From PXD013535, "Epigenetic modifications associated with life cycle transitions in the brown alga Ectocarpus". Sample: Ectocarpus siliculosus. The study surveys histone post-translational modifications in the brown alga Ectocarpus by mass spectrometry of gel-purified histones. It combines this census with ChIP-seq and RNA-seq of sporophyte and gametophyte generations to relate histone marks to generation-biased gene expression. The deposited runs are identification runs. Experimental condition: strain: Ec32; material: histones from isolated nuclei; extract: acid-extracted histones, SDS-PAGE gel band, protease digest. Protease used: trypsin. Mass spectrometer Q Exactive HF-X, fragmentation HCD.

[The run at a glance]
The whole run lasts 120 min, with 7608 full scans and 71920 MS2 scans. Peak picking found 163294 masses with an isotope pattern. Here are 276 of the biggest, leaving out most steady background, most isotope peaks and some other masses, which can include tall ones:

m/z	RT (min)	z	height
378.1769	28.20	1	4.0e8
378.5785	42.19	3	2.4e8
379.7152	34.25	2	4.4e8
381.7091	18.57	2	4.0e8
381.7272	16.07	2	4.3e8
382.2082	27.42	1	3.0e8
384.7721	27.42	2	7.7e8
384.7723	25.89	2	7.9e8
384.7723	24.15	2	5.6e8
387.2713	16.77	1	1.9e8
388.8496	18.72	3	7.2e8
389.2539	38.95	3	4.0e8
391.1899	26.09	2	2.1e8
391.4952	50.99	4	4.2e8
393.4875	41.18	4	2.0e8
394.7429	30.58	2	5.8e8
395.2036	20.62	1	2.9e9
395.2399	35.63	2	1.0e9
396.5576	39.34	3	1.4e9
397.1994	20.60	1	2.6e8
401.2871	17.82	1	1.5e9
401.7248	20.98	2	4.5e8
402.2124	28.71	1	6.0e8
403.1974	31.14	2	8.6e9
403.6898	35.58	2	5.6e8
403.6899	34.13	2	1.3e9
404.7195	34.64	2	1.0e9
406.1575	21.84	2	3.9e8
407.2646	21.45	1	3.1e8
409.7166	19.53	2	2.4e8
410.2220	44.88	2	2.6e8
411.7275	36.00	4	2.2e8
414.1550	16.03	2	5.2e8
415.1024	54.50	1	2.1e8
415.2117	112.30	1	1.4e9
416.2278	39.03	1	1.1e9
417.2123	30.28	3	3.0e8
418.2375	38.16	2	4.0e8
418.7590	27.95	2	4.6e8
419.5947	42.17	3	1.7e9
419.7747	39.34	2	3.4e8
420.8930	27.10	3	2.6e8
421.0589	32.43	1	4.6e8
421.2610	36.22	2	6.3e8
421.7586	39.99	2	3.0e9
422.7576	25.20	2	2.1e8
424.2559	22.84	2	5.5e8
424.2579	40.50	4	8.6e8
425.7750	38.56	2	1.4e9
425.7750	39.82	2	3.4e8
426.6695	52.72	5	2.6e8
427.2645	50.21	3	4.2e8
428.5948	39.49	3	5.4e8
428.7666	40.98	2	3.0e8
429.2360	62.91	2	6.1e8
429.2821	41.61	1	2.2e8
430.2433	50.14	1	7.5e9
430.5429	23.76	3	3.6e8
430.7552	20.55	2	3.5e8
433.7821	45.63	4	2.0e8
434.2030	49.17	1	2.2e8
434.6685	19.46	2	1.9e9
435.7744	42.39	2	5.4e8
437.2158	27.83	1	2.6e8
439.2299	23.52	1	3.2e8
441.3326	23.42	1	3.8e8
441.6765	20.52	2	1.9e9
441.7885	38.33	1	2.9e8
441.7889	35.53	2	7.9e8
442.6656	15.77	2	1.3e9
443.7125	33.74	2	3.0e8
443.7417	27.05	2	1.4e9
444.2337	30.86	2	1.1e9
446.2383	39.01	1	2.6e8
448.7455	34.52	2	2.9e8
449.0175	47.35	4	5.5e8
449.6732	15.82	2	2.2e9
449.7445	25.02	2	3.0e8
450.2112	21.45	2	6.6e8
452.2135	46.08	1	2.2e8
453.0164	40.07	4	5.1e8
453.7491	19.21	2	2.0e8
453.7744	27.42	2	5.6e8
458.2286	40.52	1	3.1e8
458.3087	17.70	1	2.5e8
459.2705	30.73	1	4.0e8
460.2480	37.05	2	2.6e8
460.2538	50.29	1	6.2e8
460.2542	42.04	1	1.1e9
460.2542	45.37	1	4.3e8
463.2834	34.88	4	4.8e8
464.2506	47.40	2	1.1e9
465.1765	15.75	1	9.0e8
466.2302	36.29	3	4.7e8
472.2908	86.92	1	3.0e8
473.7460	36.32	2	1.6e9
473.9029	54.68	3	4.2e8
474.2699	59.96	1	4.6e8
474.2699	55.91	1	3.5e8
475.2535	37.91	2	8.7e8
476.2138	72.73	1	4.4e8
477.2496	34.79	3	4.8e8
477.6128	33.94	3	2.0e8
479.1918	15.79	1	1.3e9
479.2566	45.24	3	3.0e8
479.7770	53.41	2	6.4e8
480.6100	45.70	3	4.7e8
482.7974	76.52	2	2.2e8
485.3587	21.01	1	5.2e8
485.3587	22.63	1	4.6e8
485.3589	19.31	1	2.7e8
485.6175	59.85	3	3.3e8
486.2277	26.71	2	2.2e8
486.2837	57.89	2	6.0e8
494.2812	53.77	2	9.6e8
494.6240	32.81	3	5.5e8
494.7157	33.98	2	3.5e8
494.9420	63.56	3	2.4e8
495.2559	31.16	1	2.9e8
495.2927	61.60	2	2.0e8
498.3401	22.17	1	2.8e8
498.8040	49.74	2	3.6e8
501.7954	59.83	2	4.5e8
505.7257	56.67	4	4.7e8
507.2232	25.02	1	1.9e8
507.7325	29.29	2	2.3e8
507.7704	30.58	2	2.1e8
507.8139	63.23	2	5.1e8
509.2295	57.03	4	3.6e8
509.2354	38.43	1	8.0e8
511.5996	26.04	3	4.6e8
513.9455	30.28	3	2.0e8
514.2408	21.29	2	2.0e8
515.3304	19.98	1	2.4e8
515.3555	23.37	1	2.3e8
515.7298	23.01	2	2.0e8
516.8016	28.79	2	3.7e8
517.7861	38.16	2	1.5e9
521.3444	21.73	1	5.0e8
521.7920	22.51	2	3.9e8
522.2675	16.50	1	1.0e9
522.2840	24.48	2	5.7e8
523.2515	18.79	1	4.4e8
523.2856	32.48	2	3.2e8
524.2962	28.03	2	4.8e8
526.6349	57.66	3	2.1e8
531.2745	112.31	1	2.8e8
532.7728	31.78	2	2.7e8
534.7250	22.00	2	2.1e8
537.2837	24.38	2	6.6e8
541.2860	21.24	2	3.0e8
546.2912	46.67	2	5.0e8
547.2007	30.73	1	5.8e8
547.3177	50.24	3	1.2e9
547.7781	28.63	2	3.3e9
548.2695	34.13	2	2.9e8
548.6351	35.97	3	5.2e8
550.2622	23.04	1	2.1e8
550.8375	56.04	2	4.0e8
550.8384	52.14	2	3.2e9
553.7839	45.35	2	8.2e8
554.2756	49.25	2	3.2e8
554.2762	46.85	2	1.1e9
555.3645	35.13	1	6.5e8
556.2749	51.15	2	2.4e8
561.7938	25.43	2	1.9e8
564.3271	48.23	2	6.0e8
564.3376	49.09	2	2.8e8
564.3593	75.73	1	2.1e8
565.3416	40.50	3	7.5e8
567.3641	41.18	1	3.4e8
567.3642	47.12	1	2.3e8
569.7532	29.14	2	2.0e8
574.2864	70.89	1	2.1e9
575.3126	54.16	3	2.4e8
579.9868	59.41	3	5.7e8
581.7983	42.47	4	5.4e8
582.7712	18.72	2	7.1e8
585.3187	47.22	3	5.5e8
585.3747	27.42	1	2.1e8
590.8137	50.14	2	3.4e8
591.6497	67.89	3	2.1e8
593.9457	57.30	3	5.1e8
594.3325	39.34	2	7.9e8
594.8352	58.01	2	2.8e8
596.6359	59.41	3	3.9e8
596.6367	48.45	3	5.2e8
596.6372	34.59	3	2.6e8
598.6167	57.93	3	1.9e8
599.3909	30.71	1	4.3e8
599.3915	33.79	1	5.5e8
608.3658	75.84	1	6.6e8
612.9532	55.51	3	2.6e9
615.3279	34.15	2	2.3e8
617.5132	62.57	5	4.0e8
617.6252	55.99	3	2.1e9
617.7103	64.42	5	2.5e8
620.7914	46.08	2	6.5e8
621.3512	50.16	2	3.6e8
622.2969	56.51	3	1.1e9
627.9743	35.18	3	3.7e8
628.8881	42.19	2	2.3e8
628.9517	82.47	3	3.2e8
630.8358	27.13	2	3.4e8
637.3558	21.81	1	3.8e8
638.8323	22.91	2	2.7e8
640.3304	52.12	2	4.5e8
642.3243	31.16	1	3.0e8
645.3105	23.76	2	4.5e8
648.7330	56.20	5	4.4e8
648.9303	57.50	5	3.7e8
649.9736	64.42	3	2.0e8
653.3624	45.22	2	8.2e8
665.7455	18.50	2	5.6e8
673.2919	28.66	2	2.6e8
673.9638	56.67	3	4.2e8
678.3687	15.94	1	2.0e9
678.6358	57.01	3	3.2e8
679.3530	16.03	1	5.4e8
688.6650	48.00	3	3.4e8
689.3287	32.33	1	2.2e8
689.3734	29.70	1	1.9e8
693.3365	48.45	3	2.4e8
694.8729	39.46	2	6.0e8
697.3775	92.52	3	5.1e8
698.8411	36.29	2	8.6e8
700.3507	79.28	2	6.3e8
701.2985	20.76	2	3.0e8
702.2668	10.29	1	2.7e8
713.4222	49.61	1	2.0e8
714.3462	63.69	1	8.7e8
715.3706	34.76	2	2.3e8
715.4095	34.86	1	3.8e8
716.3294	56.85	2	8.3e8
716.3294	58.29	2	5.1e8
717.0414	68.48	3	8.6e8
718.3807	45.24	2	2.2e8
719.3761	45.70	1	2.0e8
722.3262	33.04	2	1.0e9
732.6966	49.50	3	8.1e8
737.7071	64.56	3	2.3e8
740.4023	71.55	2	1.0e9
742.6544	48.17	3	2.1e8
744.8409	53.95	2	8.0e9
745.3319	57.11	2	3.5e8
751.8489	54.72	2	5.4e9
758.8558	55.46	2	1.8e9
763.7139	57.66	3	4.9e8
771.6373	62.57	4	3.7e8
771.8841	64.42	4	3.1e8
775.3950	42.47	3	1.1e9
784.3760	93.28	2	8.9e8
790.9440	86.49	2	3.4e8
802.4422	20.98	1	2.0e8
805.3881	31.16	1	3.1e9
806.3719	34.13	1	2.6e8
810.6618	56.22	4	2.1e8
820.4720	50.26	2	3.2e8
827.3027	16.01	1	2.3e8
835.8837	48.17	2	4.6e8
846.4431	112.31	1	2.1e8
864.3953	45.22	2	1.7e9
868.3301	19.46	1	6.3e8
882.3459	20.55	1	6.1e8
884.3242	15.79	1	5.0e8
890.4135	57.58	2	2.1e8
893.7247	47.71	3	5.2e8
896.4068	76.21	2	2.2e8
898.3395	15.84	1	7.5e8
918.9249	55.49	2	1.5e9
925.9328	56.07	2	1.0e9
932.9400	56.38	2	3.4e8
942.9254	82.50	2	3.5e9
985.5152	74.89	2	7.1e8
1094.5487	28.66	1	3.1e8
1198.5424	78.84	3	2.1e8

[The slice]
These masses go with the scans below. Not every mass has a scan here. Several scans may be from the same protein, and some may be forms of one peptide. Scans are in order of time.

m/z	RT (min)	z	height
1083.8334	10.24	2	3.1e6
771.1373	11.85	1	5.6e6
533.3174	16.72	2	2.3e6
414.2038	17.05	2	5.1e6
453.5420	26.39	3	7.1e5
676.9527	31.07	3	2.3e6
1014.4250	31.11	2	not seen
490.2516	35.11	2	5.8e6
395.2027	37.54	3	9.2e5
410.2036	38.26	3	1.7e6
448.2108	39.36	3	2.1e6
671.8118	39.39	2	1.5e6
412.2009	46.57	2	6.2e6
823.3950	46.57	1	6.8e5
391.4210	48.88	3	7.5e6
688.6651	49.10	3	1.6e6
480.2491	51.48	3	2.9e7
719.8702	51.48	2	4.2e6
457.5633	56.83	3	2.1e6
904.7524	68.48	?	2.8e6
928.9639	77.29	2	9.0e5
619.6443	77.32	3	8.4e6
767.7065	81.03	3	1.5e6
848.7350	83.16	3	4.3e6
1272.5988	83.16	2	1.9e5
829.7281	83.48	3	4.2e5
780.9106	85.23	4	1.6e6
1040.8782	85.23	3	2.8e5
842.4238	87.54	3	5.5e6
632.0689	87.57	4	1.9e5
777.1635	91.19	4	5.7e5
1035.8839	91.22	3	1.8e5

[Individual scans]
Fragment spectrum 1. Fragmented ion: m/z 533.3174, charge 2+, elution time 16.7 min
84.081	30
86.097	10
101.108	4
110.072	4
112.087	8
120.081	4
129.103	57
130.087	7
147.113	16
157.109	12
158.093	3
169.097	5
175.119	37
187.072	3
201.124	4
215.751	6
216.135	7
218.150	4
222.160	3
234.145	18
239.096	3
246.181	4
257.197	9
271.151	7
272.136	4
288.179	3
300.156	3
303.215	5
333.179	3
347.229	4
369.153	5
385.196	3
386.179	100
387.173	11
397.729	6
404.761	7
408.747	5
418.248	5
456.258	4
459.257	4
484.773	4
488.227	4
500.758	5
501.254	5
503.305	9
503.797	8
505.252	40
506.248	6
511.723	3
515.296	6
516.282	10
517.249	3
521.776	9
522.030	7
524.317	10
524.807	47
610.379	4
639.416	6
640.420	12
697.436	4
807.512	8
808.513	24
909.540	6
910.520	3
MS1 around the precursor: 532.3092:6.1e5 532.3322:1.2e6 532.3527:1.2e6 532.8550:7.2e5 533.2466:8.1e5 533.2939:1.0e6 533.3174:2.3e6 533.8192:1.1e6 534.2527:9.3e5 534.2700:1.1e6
Annotation:
m/z 175.12: y1 +R
m/z 610.38: y5
m/z 456.26: b4
m/z 697.44: b6 +LK
m/z 157.11: y1-H2O
m/z 158.09: y1-NH3
m/z 408.75: b7-H2O(2+)
m/z 524.32: precursor-H2O(2+)
m/z 524.81: precursor-NH3(2+)
m/z 84.08: imm(K-NH3)
m/z 86.10: imm(L/I)
m/z 101.11: imm(K)
m/z 110.07: imm(H)
m/z 112.09: imm(R-NH3)
Peptide call: RAVELKHGR
Confidence in the match: toss-up, 45%
Protein: Light harvesting complex protein (LHCP29, D7FPU8), if the peptide is right

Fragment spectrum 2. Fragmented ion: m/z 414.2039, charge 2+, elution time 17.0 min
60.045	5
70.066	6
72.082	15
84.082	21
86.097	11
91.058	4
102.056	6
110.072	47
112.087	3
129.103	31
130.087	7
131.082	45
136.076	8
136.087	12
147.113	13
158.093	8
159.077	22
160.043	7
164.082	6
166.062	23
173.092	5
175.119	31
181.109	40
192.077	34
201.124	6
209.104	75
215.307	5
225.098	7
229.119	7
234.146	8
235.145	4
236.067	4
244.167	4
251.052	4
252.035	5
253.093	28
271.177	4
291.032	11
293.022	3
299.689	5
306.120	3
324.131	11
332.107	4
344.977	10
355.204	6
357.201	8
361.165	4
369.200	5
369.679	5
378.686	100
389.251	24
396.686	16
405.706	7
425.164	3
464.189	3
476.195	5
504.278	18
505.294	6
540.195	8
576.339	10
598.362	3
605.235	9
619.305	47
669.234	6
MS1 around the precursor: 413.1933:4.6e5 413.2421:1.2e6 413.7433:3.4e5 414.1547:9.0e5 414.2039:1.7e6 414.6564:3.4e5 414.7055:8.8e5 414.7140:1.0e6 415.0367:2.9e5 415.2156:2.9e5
Annotation:
m/z 175.12: y1 +R
m/z 389.25: y3 +TL
m/z 504.28: y4 +D
m/z 619.31: y5 +D
m/z 378.69: y6(2+) +H
m/z 209.10: b2 +AH
m/z 324.13: b3 +D
m/z 158.09: y1-NH3
m/z 271.18: y2-NH3
m/z 369.68: y6-H2O(2+)
m/z 306.12: b3-H2O
m/z 181.11: a2
m/z 225.10: HD-CO internal
m/z 253.09: HD internal
m/z 332.11: DDT internal
m/z 86.10: imm(L/I)
m/z 110.07: imm(H)
m/z 112.09: imm(R-NH3)
Peptide call: AHDDTLR
Confidence in the match: near certain, 99%
Protein: High mobility group protein (HMG, D8LKV0)

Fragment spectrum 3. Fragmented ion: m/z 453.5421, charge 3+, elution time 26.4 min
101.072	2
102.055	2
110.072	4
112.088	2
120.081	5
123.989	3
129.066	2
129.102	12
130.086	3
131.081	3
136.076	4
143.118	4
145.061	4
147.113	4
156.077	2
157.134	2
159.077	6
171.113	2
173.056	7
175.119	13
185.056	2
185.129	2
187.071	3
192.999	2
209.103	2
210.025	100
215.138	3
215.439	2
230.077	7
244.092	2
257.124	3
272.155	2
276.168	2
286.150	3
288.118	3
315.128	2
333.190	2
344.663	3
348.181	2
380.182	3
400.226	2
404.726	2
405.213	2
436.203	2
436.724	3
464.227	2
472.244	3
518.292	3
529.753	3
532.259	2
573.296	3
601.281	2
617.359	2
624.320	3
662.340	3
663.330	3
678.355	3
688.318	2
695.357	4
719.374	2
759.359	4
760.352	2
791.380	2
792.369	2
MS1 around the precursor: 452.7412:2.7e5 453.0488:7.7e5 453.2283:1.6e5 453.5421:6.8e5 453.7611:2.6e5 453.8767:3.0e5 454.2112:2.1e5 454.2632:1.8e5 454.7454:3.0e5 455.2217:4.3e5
Annotation:
m/z 175.12: y1 +R
m/z 464.23: y4 +M(ox)AA
m/z 688.32: y6 +SH
m/z 344.66: y6(2+)
m/z 759.36: y7 +A
m/z 380.18: y7(2+)
m/z 436.72: y8(2+) +L
m/z 472.24: y9(2+) +A
m/z 529.75: y10(2+) +D
m/z 173.06: b2 +DG
m/z 230.08: b3 +G
m/z 624.32: y6-CH4SO
m/z 695.36: y7-CH4SO
m/z 348.18: y7-CH4SO(2+)
m/z 404.73: y8-CH4SO(2+)
m/z 145.06: a2
m/z 244.09: GAD internal
m/z 315.13: GADA internal
m/z 110.07: imm(H)
m/z 112.09: imm(R-NH3)
Peptide call: DGGADALASHM(ox)AAR
Confidence in the match: near certain, 99%
Protein: High mobility group protein (HMG, D8LKV0)

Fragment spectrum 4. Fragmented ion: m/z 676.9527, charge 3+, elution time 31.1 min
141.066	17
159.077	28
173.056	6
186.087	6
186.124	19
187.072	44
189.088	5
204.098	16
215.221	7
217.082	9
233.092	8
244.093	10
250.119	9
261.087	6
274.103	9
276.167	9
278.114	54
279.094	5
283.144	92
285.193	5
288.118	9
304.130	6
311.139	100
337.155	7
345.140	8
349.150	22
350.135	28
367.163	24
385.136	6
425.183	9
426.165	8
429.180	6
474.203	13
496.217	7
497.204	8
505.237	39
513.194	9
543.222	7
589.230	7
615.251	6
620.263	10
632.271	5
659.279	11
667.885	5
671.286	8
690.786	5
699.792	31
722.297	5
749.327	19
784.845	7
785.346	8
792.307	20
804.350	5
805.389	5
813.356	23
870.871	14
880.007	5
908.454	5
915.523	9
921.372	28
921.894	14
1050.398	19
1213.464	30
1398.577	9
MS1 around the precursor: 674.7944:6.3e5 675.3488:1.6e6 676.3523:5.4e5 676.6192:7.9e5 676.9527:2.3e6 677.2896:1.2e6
Annotation:
m/z 276.17: y2 +RT
m/z 505.24: y5 +GGD
m/z 620.26: y6 +D
m/z 792.31: y8 +DG
m/z 1050.40: y10 +EE
m/z 1213.46: y11 +Y
m/z 671.29: y12(2+) +K
m/z 1398.58: y13 +G
m/z 699.79: y13(2+)
m/z 749.33: y14(2+) +V
m/z 784.85: y15(2+) +A
m/z 813.36: y16(2+) +G
m/z 870.87: y17(2+) +D
m/z 187.07: b2 +GE
m/z 288.12: b3 +T
m/z 659.28: y7-H2O
m/z 690.79: y13-H2O(2+)
m/z 804.35: y16-H2O(2+)
m/z 385.14: b4-H2O
m/z 513.19: b6-H2O
m/z 159.08: a2
m/z 244.09: DGA internal
m/z 274.10: TDG internal
m/z 285.19: VGK internal
m/z 345.14: TDGA internal
m/z 785.35: y15(2+) isotope
Peptide call: GETDGAVGKYEEDGDGGDRT isolated at M+1
Confidence in the match: near certain, 99%
Protein: High mobility group protein (HMG, D8LKV0)

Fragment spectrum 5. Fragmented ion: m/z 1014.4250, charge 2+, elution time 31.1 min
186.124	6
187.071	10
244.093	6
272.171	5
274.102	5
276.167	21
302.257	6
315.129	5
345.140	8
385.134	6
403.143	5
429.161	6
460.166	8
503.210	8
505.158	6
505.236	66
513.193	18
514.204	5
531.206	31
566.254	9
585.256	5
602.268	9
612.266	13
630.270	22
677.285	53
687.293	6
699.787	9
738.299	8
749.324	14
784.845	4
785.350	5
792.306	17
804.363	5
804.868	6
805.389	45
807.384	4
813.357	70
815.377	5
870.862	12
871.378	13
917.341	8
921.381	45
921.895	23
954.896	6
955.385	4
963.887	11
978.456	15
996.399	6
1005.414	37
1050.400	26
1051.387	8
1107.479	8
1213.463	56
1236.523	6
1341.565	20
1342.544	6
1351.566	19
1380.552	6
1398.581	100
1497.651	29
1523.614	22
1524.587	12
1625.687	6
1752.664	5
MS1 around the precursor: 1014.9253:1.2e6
Annotation:
m/z 276.17: y2 +RT
m/z 505.24: y5 +GGD
m/z 677.29: y7 +GD
m/z 792.31: y8 +D
m/z 1050.40: y10 +EE
m/z 1213.46: y11 +Y
m/z 1341.57: y12 +K
m/z 1398.58: y13 +G
m/z 699.79: y13(2+)
m/z 1497.65: y14 +V
m/z 749.32: y14(2+)
m/z 784.85: y15(2+) +A
m/z 1625.69: y16 +G
m/z 813.36: y16(2+)
m/z 870.86: y17(2+) +D
m/z 921.38: y18(2+) +T
m/z 187.07: b2 +GE
m/z 403.14: b4 +TD
m/z 460.17: b5 +G
m/z 531.21: b6 +A
m/z 630.27: b7 +V
m/z 687.29: b8 +G
m/z 815.38: b9 +K
m/z 978.46: b10 +Y
m/z 1107.48: b11 +E
m/z 1236.52: b12 +E
m/z 1351.57: b13 +D
m/z 1523.61: b15 +GD
m/z 1752.66: b18 +GGD
m/z 954.90: b19(2+) +R
m/z 1380.55: y13-H2O
m/z 804.36: y16-H2O(2+)
m/z 385.13: b4-H2O
m/z 513.19: b6-H2O
m/z 612.27: b7-H2O
m/z 503.21: a6
m/z 1005.41: precursor-H2O(2+)
m/z 186.12: GK internal
m/z 244.09: DGA internal
m/z 274.10: TDG internal
m/z 345.14: TDGA internal
m/z 785.35: y15(2+) isotope
m/z 804.87: y16-H2O(2+) isotope
Peptide call: GETDGAVGKYEEDGDGGDRT
Confidence in the match: near certain, 99%
Protein: High mobility group protein (HMG, D8LKV0)

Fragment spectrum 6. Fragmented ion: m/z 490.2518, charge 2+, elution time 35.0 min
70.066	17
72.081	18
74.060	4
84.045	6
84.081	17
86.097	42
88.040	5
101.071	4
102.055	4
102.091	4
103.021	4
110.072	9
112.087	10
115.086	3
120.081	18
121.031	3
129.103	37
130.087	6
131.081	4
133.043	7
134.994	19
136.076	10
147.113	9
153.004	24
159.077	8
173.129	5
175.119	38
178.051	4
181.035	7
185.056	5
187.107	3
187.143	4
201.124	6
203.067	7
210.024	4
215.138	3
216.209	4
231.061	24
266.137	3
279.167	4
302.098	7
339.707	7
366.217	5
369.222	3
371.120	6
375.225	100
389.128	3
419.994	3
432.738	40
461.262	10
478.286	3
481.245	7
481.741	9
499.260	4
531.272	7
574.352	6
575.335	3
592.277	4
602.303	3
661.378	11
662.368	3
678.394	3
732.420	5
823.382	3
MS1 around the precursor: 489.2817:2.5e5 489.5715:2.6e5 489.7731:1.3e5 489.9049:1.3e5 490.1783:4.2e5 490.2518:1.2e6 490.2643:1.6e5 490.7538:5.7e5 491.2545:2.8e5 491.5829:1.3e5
Annotation:
m/z 175.12: y1 +R
m/z 478.29: y3 +FR
m/z 339.71: y5(2+) +SL
m/z 375.23: y6(2+) +A
m/z 432.74: y7(2+) +D
m/z 231.06: b2 +DD
m/z 302.10: b3 +A
m/z 389.13: b4 +S
m/z 461.26: y3-NH3
m/z 574.35: y4-NH3
m/z 661.38: y5-NH3
m/z 732.42: y6-NH3
m/z 366.22: y6-H2O(2+)
m/z 371.12: b4-H2O
m/z 88.04: a1
m/z 203.07: a2
m/z 481.25: precursor-H2O(2+)
m/z 481.74: precursor-NH3(2+)
m/z 131.08: AS-CO internal
m/z 159.08: AS internal
m/z 173.13: SL-CO internal
m/z 201.12: SL internal
m/z 86.10: imm(L/I)
m/z 112.09: imm(R-NH3)
m/z 120.08: imm(F)
Peptide call: DDASLFRR
Confidence in the match: near certain, 99%
Protein: Light harvesting complex protein (LHCP29, D7FPU8)

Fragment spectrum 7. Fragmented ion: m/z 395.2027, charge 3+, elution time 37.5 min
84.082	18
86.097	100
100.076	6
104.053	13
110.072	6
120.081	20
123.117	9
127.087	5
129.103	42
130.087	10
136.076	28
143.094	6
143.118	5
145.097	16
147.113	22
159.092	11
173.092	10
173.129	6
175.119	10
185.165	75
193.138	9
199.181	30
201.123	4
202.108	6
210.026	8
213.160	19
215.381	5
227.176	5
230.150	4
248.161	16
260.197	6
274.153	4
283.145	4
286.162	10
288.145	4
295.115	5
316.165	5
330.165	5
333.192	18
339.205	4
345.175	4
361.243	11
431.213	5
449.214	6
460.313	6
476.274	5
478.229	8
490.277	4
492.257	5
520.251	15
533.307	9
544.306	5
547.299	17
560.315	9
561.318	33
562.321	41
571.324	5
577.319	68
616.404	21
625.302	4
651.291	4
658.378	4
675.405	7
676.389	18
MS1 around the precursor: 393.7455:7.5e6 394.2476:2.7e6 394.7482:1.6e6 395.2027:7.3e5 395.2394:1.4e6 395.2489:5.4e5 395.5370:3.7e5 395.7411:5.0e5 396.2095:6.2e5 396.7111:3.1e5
Annotation:
m/z 147.11: y1 +K
m/z 333.19: y2 +W
m/z 533.31: y4 +TV
m/z 449.21: b3 +YRE
m/z 520.25: b4 +A
m/z 651.29: b5 +M
m/z 129.10: y1-H2O
m/z 130.09: y1-NH3
m/z 316.17: y2-NH3
m/z 492.26: a4
m/z 84.08: imm(K-NH3)
m/z 104.05: imm(M)
m/z 136.08: imm(Y)
m/z 159.09: imm(W)
Peptide call: YREAMTVWK
Confidence in the match: near certain, 99%
Protein: High mobility group protein (HMG, D8LKV0)

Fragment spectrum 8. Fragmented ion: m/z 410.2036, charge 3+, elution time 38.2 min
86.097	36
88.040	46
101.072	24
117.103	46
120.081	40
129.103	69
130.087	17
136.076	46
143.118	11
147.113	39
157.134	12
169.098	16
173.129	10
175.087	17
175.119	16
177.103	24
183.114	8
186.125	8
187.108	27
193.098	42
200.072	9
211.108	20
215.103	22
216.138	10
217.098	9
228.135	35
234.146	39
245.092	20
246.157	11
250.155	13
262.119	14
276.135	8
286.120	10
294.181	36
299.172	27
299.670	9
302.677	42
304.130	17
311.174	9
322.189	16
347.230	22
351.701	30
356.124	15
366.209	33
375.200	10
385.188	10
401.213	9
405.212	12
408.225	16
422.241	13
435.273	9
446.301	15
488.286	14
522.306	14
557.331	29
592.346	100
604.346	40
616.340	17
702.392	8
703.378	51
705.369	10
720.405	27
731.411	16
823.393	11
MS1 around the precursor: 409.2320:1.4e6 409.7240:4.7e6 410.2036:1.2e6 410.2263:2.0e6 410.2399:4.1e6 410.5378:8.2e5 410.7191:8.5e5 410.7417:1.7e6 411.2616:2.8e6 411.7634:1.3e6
Annotation:
m/z 175.12: y1 +R
m/z 322.19: y2 +F
m/z 435.27: y3 +L
m/z 522.31: y4 +S
m/z 823.39: y7 +DDA
m/z 193.10: a2
m/z 86.10: imm(L/I)
m/z 88.04: imm(D)
m/z 120.08: imm(F)
m/z 136.08: imm(Y)
Peptide call: GYGKDDASLFR
Confidence in the match: likely, 80%
Protein: Light harvesting complex protein (LHCP29, D7FPU8), if the peptide is right

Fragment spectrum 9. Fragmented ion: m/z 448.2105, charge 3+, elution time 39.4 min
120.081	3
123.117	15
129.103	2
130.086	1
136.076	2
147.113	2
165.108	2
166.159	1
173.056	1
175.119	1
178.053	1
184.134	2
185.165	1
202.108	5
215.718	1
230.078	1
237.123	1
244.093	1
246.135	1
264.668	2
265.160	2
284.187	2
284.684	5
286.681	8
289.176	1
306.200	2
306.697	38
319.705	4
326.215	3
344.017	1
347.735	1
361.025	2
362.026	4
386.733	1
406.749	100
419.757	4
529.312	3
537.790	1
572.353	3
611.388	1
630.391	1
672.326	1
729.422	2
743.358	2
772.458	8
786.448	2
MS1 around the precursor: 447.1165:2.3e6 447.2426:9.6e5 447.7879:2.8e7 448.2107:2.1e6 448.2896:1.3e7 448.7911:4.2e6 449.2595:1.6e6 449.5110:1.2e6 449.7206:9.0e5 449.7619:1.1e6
Against scan 3, this peptide measures about 15.99 Da lighter. The peaks in common include that scan's b2, b3 and y1. Moved by the same mass: that scan's y6 to 672.33, y7 to 743.36.
Annotation:
m/z 175.12: y1 +R
m/z 672.33: y6
m/z 743.36: y7 +A
m/z 173.06: b2 +DG
m/z 230.08: b3 +G
Peptide call: DGGADALASHMAAR
Confidence in the match: very likely, 90%
Protein: High mobility group protein (HMG, D8LKV0)

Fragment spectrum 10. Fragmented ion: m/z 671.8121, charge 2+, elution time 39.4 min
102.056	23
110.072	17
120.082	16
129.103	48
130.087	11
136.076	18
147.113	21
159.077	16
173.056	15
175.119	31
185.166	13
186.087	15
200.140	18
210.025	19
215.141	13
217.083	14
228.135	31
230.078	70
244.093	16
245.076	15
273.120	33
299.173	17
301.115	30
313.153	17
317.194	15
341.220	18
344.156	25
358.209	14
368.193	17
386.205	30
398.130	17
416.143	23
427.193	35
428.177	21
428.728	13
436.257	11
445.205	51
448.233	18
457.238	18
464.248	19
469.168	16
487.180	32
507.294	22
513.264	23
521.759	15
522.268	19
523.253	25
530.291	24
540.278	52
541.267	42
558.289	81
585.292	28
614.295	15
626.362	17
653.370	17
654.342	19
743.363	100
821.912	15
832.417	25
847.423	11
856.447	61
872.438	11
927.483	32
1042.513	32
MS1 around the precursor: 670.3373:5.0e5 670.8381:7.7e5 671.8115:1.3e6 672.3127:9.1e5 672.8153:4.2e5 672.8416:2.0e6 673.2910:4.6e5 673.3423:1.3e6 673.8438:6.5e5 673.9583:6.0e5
Same neutral mass as scan 9, at another charge and at about the same time. The peaks in common include scan 9's b2, b3, y1 and y7.
Annotation:
m/z 175.12: y1 +R
m/z 317.19: y3 +AA
m/z 448.23: y4 +M
m/z 585.29: y5 +H
m/z 743.36: y7 +AS
m/z 856.45: y8 +L
m/z 428.73: y8(2+)
m/z 927.48: y9 +A
m/z 464.25: y9(2+)
m/z 1042.51: y10 +D
m/z 521.76: y10(2+)
m/z 614.30: y13(2+) +GGA
m/z 173.06: b2 +DG
m/z 230.08: b3 +G
m/z 301.12: b4 +A
m/z 416.14: b5 +D
m/z 487.18: b6 +A
m/z 398.13: b5-H2O
m/z 469.17: b6-H2O
m/z 273.12: a4
m/z 186.09: GGA internal
m/z 244.09: GAD internal
m/z 110.07: imm(H)
Peptide call: DGGADALASHMAAR
Confidence in the match: near certain, 99%
Protein: High mobility group protein (HMG, D8LKV0)

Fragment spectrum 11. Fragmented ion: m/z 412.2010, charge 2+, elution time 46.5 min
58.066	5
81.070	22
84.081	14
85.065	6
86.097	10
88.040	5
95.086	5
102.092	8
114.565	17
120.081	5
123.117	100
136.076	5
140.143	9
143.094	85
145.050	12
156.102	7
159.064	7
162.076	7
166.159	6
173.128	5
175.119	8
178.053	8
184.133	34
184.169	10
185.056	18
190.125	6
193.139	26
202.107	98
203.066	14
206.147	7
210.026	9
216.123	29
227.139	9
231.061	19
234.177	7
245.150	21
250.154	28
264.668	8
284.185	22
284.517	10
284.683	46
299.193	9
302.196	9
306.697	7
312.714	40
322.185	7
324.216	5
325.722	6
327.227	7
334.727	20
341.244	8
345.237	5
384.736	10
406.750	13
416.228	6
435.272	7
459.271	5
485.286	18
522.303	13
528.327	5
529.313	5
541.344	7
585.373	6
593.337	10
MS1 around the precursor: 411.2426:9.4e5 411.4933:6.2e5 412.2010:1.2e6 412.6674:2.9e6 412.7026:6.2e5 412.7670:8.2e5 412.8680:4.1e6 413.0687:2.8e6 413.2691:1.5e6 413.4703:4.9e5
Against scan 6, the neutral mass is about 156.10 Da lighter. Recurring here: that scan's b2 and y1. Shifted by that mass: scan 6's y3 to 322.19 (y2 here).
Annotation:
m/z 175.12: y1 +R
m/z 322.19: y2 +F
m/z 435.27: y3 +L
m/z 522.30: y4 +S
m/z 593.34: y5 +A
m/z 231.06: b2 +DD
m/z 88.04: a1
m/z 203.07: a2
m/z 86.10: imm(L/I)
m/z 120.08: imm(F)
Peptide call: DDASLFR
Confidence in the match: very likely, 90%
Protein: Light harvesting complex protein (LHCP29, D7FPU8)

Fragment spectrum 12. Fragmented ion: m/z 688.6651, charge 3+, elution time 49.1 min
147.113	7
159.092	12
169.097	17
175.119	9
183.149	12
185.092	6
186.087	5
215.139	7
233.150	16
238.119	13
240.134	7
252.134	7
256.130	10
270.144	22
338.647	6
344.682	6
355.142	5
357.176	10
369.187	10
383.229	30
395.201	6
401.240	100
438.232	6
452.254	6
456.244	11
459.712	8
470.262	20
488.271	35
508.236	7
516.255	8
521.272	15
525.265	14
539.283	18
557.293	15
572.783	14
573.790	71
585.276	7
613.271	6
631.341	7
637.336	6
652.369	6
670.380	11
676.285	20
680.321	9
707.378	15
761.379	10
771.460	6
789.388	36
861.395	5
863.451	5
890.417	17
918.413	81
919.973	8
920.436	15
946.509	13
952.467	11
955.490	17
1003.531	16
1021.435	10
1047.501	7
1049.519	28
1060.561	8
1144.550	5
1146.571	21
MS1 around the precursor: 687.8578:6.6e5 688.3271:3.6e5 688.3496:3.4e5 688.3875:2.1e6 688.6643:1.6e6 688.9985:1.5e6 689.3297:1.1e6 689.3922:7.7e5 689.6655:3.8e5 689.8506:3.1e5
Annotation: none made
Peptide call: unassigned

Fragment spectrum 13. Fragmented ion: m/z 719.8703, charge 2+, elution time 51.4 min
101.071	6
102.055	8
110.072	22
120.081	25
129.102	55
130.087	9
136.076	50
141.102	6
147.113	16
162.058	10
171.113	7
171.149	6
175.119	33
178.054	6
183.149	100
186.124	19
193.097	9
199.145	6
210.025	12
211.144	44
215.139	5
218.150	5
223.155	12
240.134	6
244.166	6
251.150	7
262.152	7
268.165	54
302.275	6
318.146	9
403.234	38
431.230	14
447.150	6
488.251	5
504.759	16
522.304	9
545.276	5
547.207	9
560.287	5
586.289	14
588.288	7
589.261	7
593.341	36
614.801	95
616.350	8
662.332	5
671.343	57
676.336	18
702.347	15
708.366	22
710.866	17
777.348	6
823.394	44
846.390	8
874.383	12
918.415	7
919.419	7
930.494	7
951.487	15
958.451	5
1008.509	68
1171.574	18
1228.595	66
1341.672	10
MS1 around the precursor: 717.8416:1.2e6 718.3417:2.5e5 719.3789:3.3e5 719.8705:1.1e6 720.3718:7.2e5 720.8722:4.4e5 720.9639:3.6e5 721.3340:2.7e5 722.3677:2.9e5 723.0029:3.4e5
Relative to scan 11, the neutral mass is about 615.34 Da heavier. The peaks in common include scan 11's y1, y4 and y5.
Annotation:
m/z 175.12: y1 +R
m/z 522.30: y4 +SLF
m/z 593.34: y5 +A
m/z 708.37: y6 +D
m/z 823.39: y7 +D
m/z 951.49: y8 +K
m/z 1008.51: y9 +G
m/z 504.76: y9(2+)
m/z 1171.57: y10 +Y
m/z 586.29: y10(2+)
m/z 1228.60: y11 +G
m/z 614.80: y11(2+)
m/z 1341.67: y12 +L
m/z 671.34: y12(2+)
m/z 211.14: b2 +PL
m/z 268.17: b3 +G
m/z 431.23: b4 +Y
m/z 488.25: b5 +G
m/z 616.35: b6 +K
m/z 662.33: y12-H2O(2+)
m/z 183.15: a2
m/z 403.23: a4
m/z 710.87: precursor-H2O(2+)
m/z 171.11: LG internal
m/z 186.12: GK internal
m/z 120.08: imm(F)
m/z 136.08: imm(Y)
Peptide call: PLGYGKDDASLFR
Confidence in the match: near certain, 99%
Protein: Light harvesting complex protein (LHCP29, D7FPU8)

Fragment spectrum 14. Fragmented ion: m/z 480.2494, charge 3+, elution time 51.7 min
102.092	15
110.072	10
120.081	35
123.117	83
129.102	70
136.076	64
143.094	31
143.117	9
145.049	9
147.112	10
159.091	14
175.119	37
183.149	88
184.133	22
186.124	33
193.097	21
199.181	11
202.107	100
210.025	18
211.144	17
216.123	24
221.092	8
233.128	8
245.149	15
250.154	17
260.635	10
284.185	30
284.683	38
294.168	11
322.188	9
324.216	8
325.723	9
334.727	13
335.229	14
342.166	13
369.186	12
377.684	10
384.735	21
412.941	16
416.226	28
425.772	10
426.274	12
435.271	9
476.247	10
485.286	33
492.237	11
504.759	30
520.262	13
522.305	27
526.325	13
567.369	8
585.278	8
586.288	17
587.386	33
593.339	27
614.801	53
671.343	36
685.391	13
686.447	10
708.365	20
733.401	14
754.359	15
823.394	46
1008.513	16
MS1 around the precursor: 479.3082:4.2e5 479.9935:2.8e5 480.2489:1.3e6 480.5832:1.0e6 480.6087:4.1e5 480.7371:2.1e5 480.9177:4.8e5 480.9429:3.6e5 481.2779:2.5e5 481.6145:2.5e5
The same neutral mass as scan 13, at another charge and at about the same time. The peaks in common include scan 13's y5, y6, y7, y9, y9(2+), y10(2+), y11(2+) and y12(2+).
Annotation:
m/z 175.12: y1 +R
m/z 322.19: y2 +F
m/z 435.27: y3 +L
m/z 522.31: y4 +S
m/z 593.34: y5 +A
m/z 708.37: y6 +D
m/z 823.39: y7 +D
m/z 476.25: y8(2+) +K
m/z 1008.51: y9 +G
m/z 504.76: y9(2+)
m/z 586.29: y10(2+) +Y
m/z 614.80: y11(2+) +G
m/z 671.34: y12(2+) +L
m/z 211.14: b2 +PL
m/z 250.15: b3-H2O
m/z 183.15: a2
m/z 120.08: imm(F)
m/z 136.08: imm(Y)
Peptide call: PLGYGKDDASLFR
Confidence in the match: near certain, 99%
Protein: Light harvesting complex protein (LHCP29, D7FPU8)

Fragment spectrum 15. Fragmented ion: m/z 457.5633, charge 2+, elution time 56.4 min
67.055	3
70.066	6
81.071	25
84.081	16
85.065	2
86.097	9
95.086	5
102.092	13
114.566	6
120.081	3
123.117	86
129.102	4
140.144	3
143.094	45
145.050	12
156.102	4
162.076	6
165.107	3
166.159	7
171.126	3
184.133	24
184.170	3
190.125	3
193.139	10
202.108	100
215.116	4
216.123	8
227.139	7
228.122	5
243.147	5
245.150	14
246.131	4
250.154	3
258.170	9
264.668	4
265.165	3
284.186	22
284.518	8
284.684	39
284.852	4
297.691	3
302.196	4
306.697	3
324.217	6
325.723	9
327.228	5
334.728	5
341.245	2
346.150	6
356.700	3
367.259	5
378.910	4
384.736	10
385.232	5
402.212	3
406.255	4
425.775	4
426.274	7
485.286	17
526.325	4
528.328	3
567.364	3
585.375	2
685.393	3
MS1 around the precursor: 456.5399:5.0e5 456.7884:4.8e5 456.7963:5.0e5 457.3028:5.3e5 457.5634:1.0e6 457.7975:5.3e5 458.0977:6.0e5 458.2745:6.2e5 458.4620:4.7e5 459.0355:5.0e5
Annotation: none made
Peptide call: no reliable match

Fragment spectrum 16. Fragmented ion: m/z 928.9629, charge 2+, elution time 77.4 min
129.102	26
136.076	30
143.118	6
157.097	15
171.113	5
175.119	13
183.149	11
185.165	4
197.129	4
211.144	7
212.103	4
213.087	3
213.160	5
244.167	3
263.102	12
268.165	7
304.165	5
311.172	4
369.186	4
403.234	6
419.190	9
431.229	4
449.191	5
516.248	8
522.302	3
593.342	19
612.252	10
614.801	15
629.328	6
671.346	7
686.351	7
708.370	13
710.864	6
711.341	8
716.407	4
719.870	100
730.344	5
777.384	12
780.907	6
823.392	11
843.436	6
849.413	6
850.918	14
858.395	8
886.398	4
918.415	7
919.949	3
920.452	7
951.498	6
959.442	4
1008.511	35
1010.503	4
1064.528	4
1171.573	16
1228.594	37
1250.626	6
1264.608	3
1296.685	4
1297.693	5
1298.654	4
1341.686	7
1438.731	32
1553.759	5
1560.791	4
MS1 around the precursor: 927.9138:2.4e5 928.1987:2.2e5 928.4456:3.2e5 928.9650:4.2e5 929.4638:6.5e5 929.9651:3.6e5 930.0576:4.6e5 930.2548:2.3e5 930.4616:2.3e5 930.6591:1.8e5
Against scan 14, this peptide measures about 418.18 Da heavier. Recurring here: scan 14's y1, y4, y5, y6, y7, y9, y11(2+) and y12(2+). Moved by the same mass: scan 14's b2 to 629.33 (b6 here).
Annotation:
m/z 175.12: y1 +R
m/z 522.30: y4 +SLF
m/z 593.34: y5 +A
m/z 708.37: y6 +D
m/z 823.39: y7 +D
m/z 1008.51: y9 +GK
m/z 1171.57: y10 +Y
m/z 1228.59: y11 +G
m/z 614.80: y11(2+)
m/z 1341.69: y12 +L
m/z 671.35: y12(2+)
m/z 1438.73: y13 +P
m/z 719.87: y13(2+)
m/z 1553.76: y14 +D
m/z 777.38: y14(2+)
m/z 850.92: y15(2+) +F
m/z 157.10: b2 +GV
m/z 304.17: b3 +F
m/z 419.19: b4 +D
m/z 516.25: b5 +P
m/z 629.33: b6 +L
m/z 686.35: b7 +G
m/z 849.41: b8 +Y
m/z 710.86: y13-H2O(2+)
m/z 129.10: a2
m/z 919.95: precursor-H2O(2+)
m/z 920.45: precursor-NH3(2+)
m/z 143.12: LG-CO internal
m/z 171.11: LG internal
m/z 183.15: PL-CO internal
m/z 211.14: PL internal
m/z 213.09: DP internal
m/z 263.10: FD internal
m/z 268.17: PLG internal
m/z 431.23: PLGY internal
m/z 136.08: imm(Y)
Peptide call: GVFDPLGYGKDDASLFR
Confidence in the match: near certain, 99%
Protein: Light harvesting complex protein (LHCP29, D7FPU8)

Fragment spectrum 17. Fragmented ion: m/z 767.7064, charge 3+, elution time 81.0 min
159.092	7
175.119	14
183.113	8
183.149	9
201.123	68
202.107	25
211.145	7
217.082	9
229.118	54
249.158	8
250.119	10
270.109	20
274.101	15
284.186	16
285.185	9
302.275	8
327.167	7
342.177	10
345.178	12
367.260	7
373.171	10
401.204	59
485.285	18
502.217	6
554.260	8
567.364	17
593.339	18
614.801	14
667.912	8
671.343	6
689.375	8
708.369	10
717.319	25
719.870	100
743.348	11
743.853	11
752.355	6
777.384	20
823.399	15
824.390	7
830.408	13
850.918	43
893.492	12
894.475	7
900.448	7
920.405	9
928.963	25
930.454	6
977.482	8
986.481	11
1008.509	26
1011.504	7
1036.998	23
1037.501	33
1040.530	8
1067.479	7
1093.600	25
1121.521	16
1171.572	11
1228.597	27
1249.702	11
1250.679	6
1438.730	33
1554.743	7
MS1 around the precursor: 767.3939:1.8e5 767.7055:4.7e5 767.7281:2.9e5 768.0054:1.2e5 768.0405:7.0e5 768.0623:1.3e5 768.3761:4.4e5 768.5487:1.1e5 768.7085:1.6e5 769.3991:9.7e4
Against scan 16, the neutral mass is about 444.19 Da heavier. Recurring here: scan 16's y10, y11, y11(2+), y12(2+), y13, y13(2+), y14(2+) and y15(2+).
Annotation:
m/z 175.12: y1 +R
m/z 593.34: y5
m/z 708.37: y6 +D
m/z 823.40: y7 +D
m/z 1008.51: y9 +GK
m/z 1171.57: y10 +Y
m/z 1228.60: y11 +G
m/z 614.80: y11(2+)
m/z 671.34: y12(2+) +L
m/z 1438.73: y13 +P
m/z 719.87: y13(2+)
m/z 777.38: y14(2+) +D
m/z 850.92: y15(2+) +F
m/z 900.45: y16(2+) +V
m/z 928.96: y17(2+) +G
m/z 986.48: y18(2+) +D
m/z 1037.00: y19(2+) +T
m/z 229.12: b2 +VE
m/z 502.22: b5 +TDG
m/z 977.48: y18-H2O(2+)
m/z 201.12: a2
m/z 183.15: PL-CO internal
m/z 211.15: PL internal
m/z 217.08: TD internal
m/z 274.10: TDG internal
m/z 373.17: TDGV internal
m/z 1037.50: y19(2+) isotope
Peptide call: VETDGVFDPLGYGKDDASLFR
Confidence in the match: near certain, 99%
Protein: Light harvesting complex protein (LHCP29, D7FPU8)

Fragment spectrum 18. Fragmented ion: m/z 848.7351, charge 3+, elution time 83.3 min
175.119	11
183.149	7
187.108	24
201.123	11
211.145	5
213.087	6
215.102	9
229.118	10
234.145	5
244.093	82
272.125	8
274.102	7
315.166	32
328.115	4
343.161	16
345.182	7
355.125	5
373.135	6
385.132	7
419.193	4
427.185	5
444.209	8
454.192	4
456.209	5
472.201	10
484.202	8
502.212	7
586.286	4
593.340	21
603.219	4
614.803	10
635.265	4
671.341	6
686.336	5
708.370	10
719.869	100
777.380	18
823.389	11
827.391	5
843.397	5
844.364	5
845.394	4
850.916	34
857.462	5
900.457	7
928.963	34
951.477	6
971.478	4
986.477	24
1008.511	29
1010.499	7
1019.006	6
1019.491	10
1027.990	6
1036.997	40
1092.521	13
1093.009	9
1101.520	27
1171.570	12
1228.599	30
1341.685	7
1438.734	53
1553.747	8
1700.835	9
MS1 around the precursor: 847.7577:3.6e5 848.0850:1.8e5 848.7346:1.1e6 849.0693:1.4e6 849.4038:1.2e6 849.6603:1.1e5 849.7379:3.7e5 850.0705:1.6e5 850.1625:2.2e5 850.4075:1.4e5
Compared with scan 17, this peptide measures about 243.09 Da heavier. The peaks in common include scan 17's y13, y13(2+), y14(2+), y15(2+), y16(2+), y17(2+), y18(2+) and y19(2+). Moved by the same mass: that scan's b2 to 472.20 (b5 here).
Annotation:
m/z 175.12: y1 +R
m/z 593.34: y5
m/z 708.37: y6 +D
m/z 823.39: y7 +D
m/z 951.48: y8 +K
m/z 1008.51: y9 +G
m/z 1171.57: y10 +Y
m/z 586.29: y10(2+)
m/z 1228.60: y11 +G
m/z 614.80: y11(2+)
m/z 1341.69: y12 +L
m/z 671.34: y12(2+)
m/z 1438.73: y13 +P
m/z 719.87: y13(2+)
m/z 1553.75: y14 +D
m/z 777.38: y14(2+)
m/z 1700.84: y15 +F
m/z 850.92: y15(2+)
m/z 900.46: y16(2+) +V
m/z 928.96: y17(2+) +G
m/z 986.48: y18(2+) +D
m/z 1037.00: y19(2+) +T
m/z 1101.52: y20(2+) +E
m/z 244.09: b3 +GAD
m/z 343.16: b4 +V
m/z 472.20: b5 +E
m/z 844.36: b9
m/z 1027.99: y19-H2O(2+)
m/z 1092.52: y20-H2O(2+)
m/z 1093.01: y20-NH3(2+)
m/z 454.19: b5-H2O
m/z 315.17: a4
m/z 444.21: a5
m/z 183.15: PL-CO internal
m/z 187.11: DV-CO internal
m/z 201.12: SL internal
m/z 211.15: PL internal
m/z 213.09: DP internal
m/z 215.10: DV internal
m/z 229.12: VE internal
m/z 272.13: DGV internal
m/z 274.10: TDG internal
m/z 419.19: DGVF internal
Peptide call: GADVETDGVFDPLGYGKDDASLFR
Confidence in the match: near certain, 99%
Protein: Light harvesting complex protein (LHCP29, D7FPU8)

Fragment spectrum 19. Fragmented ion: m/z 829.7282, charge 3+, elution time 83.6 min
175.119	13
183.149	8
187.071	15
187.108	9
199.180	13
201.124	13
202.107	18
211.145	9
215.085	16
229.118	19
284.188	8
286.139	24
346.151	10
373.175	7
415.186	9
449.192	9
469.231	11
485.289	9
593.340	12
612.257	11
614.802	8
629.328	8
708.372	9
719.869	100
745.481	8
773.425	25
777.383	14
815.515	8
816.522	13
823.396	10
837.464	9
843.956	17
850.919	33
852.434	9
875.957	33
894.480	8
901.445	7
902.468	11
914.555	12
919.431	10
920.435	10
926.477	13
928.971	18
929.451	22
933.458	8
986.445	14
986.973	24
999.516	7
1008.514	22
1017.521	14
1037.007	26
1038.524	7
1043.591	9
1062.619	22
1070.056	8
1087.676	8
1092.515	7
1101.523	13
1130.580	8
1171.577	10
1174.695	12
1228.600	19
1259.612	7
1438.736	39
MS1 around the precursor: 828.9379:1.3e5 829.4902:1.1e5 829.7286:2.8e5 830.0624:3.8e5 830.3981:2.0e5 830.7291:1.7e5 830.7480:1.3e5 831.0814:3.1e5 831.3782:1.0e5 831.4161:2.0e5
Relative to scan 18, the neutral mass is about 57.02 Da lighter. Recurring here: that scan's y11(2+), y13, y13(2+), y14(2+), y15(2+), y17(2+), y19(2+) and y20(2+). Shifted by that mass: that scan's b3 to 187.07 (b2 here), b4 to 286.14 (b3 here), b5 to 415.19 (b4 here).
Annotation:
m/z 175.12: y1 +R
m/z 593.34: y5
m/z 708.37: y6 +D
m/z 823.40: y7 +D
m/z 1008.51: y9 +GK
m/z 1171.58: y10 +Y
m/z 1228.60: y11 +G
m/z 614.80: y11(2+)
m/z 1438.74: y13 +PL
m/z 719.87: y13(2+)
m/z 777.38: y14(2+) +D
m/z 850.92: y15(2+) +F
m/z 928.97: y17(2+) +GV
m/z 1037.01: y19(2+) +TD
m/z 1101.52: y20(2+) +E
m/z 187.07: b2 +AD
m/z 286.14: b3 +V
m/z 415.19: b4 +E
m/z 1092.52: y20-H2O(2+)
m/z 183.15: PL-CO internal
m/z 201.12: SL internal
m/z 211.15: PL internal
m/z 229.12: VE internal
m/z 373.18: TDGV internal
Peptide call: ADVETDGVFDPLGYGKDDASLFR
Confidence in the match: near certain, 99%
Protein: Light harvesting complex protein (LHCP29, D7FPU8)

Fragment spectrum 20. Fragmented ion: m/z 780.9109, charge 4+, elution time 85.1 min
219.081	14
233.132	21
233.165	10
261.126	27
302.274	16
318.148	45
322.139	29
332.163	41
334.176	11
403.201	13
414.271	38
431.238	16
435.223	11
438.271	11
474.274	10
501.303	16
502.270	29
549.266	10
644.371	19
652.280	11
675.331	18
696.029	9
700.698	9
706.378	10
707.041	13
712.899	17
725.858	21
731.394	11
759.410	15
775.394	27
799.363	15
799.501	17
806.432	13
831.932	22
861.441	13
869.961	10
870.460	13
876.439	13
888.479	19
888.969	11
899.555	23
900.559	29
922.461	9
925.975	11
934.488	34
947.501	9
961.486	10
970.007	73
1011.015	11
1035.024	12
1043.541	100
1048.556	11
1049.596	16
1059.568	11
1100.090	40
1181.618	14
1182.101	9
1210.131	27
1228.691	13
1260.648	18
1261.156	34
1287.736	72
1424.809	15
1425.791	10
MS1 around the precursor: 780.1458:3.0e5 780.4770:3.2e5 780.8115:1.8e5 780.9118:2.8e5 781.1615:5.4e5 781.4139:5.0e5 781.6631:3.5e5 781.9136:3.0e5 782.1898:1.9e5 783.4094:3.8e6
Annotation:
m/z 414.27: y4
m/z 501.30: y5 +S
m/z 799.50: y8 +GKL
m/z 1287.74: y12
m/z 644.37: y12(2+)
m/z 1424.81: y13 +H
m/z 712.90: y13(2+)
m/z 869.96: y15(2+) +QW
m/z 934.49: y16(2+) +E
m/z 970.01: y17(2+) +A
m/z 1043.54: y18(2+) +F
m/z 696.03: y18(3+)
m/z 1100.09: y19(2+) +L
m/z 1181.62: y20(2+) +Y
m/z 1210.13: y21(2+) +G
m/z 1260.65: y22(2+) +T
m/z 318.15: b3 +VAM(ox)
m/z 431.24: b4 +L
m/z 502.27: b5 +A
m/z 759.41: b8 +VTG
m/z 922.46: b9 +Y
m/z 1059.57: y10-H2O
m/z 861.44: y15-NH3(2+)
m/z 925.98: y16-NH3(2+)
m/z 961.49: y17-NH3(2+)
m/z 1035.02: y18-NH3(2+)
m/z 438.27: b5-CH4SO
m/z 474.27: a5
m/z 219.08: AM(ox) internal
m/z 233.13: M(ox)L-CO internal
m/z 261.13: M(ox)L internal
m/z 322.14: TGY internal
m/z 332.16: AM(ox)L internal
m/z 334.18: GYL internal
m/z 403.20: AM(ox)LA internal
m/z 435.22: TGYL internal
m/z 870.46: y15(2+) isotope
m/z 1261.16: y22(2+) isotope
Peptide call: VAM(ox)LAVTGYLFAEQWHPLYDGKLSPGLK
Confidence in the match: near certain, 99%
Protein: Light harvesting complex protein (LHCP29, D7FPU8)

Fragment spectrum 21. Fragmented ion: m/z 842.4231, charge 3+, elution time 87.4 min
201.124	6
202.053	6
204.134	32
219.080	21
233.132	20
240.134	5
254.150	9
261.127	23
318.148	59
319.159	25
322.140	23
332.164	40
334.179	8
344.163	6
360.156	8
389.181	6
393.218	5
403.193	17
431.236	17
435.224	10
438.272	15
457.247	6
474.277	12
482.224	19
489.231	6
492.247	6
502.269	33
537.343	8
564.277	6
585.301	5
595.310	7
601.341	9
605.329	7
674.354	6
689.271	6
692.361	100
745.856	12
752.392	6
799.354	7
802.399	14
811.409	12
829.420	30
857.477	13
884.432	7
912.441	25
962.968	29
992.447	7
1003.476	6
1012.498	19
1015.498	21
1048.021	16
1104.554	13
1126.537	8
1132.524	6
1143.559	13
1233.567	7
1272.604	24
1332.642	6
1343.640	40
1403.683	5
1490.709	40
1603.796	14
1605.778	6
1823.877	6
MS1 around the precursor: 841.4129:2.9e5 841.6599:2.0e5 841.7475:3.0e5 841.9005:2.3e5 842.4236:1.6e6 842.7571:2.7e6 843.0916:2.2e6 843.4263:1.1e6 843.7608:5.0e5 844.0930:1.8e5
Compared with scan 20, the neutral mass is about 595.37 Da lighter. Recurring here: that scan's b3, b4 and b5. Shifted by that mass, divided by the ion's charge: that scan's y8 to 204.13 (y2 here), y12 to 692.36 (y6 here), y18(2+) to 745.86 (y12(2+) here), y19(2+) to 802.40 (y13(2+) here), y21(2+) to 912.44 (y15(2+) here).
Annotation:
m/z 204.13: y2 +GK
m/z 319.16: y3 +D
m/z 482.22: y4 +Y
m/z 595.31: y5 +L
m/z 692.36: y6 +P
m/z 829.42: y7 +H
m/z 1015.50: y8 +W
m/z 1143.56: y9 +Q
m/z 1272.60: y10 +E
m/z 1343.64: y11 +A
m/z 1490.71: y12 +F
m/z 745.86: y12(2+)
m/z 1603.80: y13 +L
m/z 802.40: y13(2+)
m/z 1823.88: y15 +GY
m/z 912.44: y15(2+)
m/z 962.97: y16(2+) +T
m/z 1012.50: y17(2+) +V
m/z 1048.02: y18(2+) +A
m/z 1104.55: y19(2+) +L
m/z 318.15: b3 +VAM(ox)
m/z 431.24: b4 +L
m/z 502.27: b5 +A
m/z 601.34: b6 +V
m/z 674.35: y6-H2O
m/z 811.41: y7-H2O
m/z 1126.54: y9-NH3
m/z 254.15: b3-CH4SO
m/z 438.27: b5-CH4SO
m/z 537.34: b6-CH4SO
m/z 474.28: a5
m/z 201.12: VT internal
m/z 219.08: AM(ox) internal
m/z 233.13: M(ox)L-CO internal
m/z 261.13: M(ox)L internal
m/z 322.14: TGY internal
m/z 332.16: AM(ox)L internal
m/z 334.18: GYL internal
m/z 435.22: TGYL internal
m/z 489.23: PLYD internal
Peptide call: VAM(ox)LAVTGYLFAEQWHPLYDGK
Confidence in the match: near certain, 99%
Protein: Light harvesting complex protein (LHCP29, D7FPU8)

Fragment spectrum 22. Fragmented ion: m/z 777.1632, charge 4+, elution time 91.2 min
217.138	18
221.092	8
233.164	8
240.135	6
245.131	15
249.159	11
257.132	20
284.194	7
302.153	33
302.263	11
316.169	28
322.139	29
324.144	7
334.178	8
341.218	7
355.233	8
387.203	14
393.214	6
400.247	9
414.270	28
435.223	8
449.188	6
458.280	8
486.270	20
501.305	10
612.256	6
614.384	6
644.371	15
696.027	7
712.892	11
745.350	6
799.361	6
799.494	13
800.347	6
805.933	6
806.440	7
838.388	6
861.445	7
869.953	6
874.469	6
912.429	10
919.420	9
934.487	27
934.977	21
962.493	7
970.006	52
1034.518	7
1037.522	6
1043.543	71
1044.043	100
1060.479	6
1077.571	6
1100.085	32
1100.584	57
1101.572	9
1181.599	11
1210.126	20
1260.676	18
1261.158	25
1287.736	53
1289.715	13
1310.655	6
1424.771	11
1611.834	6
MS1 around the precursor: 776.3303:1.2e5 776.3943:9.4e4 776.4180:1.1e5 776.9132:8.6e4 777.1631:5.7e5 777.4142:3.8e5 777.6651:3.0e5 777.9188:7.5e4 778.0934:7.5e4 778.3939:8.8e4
Annotation:
m/z 414.27: y4
m/z 501.31: y5 +S
m/z 614.38: y6 +L
m/z 799.49: y8 +GK
m/z 400.25: y8(2+)
m/z 1287.74: y12
m/z 644.37: y12(2+)
m/z 1424.77: y13 +H
m/z 712.89: y13(2+)
m/z 805.93: y14(2+) +W
m/z 869.95: y15(2+) +Q
m/z 934.49: y16(2+) +E
m/z 970.01: y17(2+) +A
m/z 1043.54: y18(2+) +F
m/z 696.03: y18(3+)
m/z 1100.09: y19(2+) +L
m/z 1181.60: y20(2+) +Y
m/z 1210.13: y21(2+) +G
m/z 302.15: b3 +VAM
m/z 486.27: b5 +LA
m/z 861.45: y15-NH3(2+)
m/z 1034.52: y18-H2O(2+)
m/z 458.28: a5
m/z 217.14: ML-CO internal
m/z 221.09: GY internal
m/z 245.13: ML internal
m/z 284.19: LAV internal
m/z 316.17: AML internal
m/z 322.14: TGY internal
m/z 324.14: WH internal
m/z 387.20: AMLA internal
m/z 435.22: TGYL internal
m/z 806.44: y14(2+) isotope
m/z 1044.04: y18(2+) isotope
m/z 1100.58: y19(2+) isotope
Peptide call: VAMLAVTGYLFAEQWHPLYDGKLSPGLK isolated at M+1
Confidence in the match: near certain, 99%
Protein: Light harvesting complex protein (LHCP29, D7FPU8)

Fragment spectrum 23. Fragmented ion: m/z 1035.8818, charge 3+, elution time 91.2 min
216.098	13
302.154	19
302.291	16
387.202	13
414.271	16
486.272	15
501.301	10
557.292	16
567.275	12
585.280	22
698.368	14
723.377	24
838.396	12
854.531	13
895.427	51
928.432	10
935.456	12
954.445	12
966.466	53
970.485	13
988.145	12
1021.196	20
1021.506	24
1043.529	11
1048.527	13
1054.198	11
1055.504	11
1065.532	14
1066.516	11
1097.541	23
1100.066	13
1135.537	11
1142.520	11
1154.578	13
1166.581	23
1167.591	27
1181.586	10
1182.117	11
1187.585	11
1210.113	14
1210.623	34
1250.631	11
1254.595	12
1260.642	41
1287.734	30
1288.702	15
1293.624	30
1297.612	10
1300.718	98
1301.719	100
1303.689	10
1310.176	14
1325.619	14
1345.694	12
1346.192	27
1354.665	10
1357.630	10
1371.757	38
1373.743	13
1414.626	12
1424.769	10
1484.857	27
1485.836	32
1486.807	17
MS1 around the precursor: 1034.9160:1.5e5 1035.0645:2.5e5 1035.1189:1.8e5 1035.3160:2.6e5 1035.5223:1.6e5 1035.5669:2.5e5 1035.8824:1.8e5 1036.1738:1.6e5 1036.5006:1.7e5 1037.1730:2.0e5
Annotation:
m/z 414.27: y4
m/z 501.30: y5 +S
m/z 1287.73: y12
m/z 1424.77: y13 +H
m/z 1043.53: y18(2+)
m/z 1100.07: y19(2+) +L
m/z 1181.59: y20(2+) +Y
m/z 1210.11: y21(2+) +G
m/z 1260.64: y22(2+) +T
m/z 1310.18: y23(2+) +V
m/z 1345.69: y24(2+) +A
m/z 302.15: b3 +VAM
m/z 486.27: b5 +LA
m/z 1346.19: b24(2+)
m/z 1210.62: y21(2+) isotope
Peptide call: VAMLAVTGYLFAEQWHPLYDGKLSPGLK isolated at M+1
Confidence in the match: very likely, 90%
Protein: Light harvesting complex protein (LHCP29, D7FPU8)

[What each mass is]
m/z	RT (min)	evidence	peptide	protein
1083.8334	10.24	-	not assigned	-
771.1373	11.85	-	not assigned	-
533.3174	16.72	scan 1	RAVELKHGR (only a guess)	LHCP29, if the peptide is right
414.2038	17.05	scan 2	AHDDTLR	HMG
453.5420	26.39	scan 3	DGGADALASHM(ox)AAR	HMG
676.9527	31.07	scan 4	GETDGAVGKYEEDGDGGDRT isolated at M+1	HMG
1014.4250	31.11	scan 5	GETDGAVGKYEEDGDGGDRT	HMG
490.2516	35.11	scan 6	DDASLFRR	LHCP29
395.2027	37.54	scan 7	YREAMTVWK	HMG
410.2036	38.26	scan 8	GYGKDDASLFR (uncertain)	LHCP29, if the peptide is right
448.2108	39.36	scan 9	DGGADALASHMAAR	HMG
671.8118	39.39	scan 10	DGGADALASHMAAR	HMG
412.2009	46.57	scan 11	DDASLFR	LHCP29
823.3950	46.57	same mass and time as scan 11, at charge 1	DDASLFR	LHCP29
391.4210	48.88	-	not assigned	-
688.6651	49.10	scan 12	not assigned	-
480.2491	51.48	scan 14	PLGYGKDDASLFR	LHCP29
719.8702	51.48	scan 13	PLGYGKDDASLFR	LHCP29
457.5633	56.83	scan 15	not assigned	-
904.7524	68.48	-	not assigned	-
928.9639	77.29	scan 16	GVFDPLGYGKDDASLFR	LHCP29
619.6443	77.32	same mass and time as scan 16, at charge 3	GVFDPLGYGKDDASLFR	LHCP29
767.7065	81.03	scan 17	VETDGVFDPLGYGKDDASLFR	LHCP29
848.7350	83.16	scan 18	GADVETDGVFDPLGYGKDDASLFR	LHCP29
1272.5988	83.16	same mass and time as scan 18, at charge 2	GADVETDGVFDPLGYGKDDASLFR	LHCP29
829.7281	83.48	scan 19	ADVETDGVFDPLGYGKDDASLFR	LHCP29
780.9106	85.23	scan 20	VAM(ox)LAVTGYLFAEQWHPLYDGKLSPGLK	LHCP29
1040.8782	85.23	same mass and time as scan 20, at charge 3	VAM(ox)LAVTGYLFAEQWHPLYDGKLSPGLK	LHCP29
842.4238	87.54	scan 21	VAM(ox)LAVTGYLFAEQWHPLYDGK	LHCP29
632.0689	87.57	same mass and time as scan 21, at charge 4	VAM(ox)LAVTGYLFAEQWHPLYDGK	LHCP29
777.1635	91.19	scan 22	VAMLAVTGYLFAEQWHPLYDGKLSPGLK isolated at M+1	LHCP29
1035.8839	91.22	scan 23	VAMLAVTGYLFAEQWHPLYDGKLSPGLK isolated at M+1	LHCP29

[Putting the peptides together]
- Scans 2, 3, 4, 5, 7, 9 and 10: 4 peptides of High mobility group protein (HMG, D8LKV0). These scans cover residues 193-242 of its 242 residues.
- Scans 6, 11, 13, 14, 16, 17, 18, 19, 20, 21, 22 and 23: 9 peptides of Light harvesting complex protein (LHCP29, D7FPU8). These scans cover residues 50-74 and 84-111 of its 216 residues. Scans 1 and 8 may belong here too.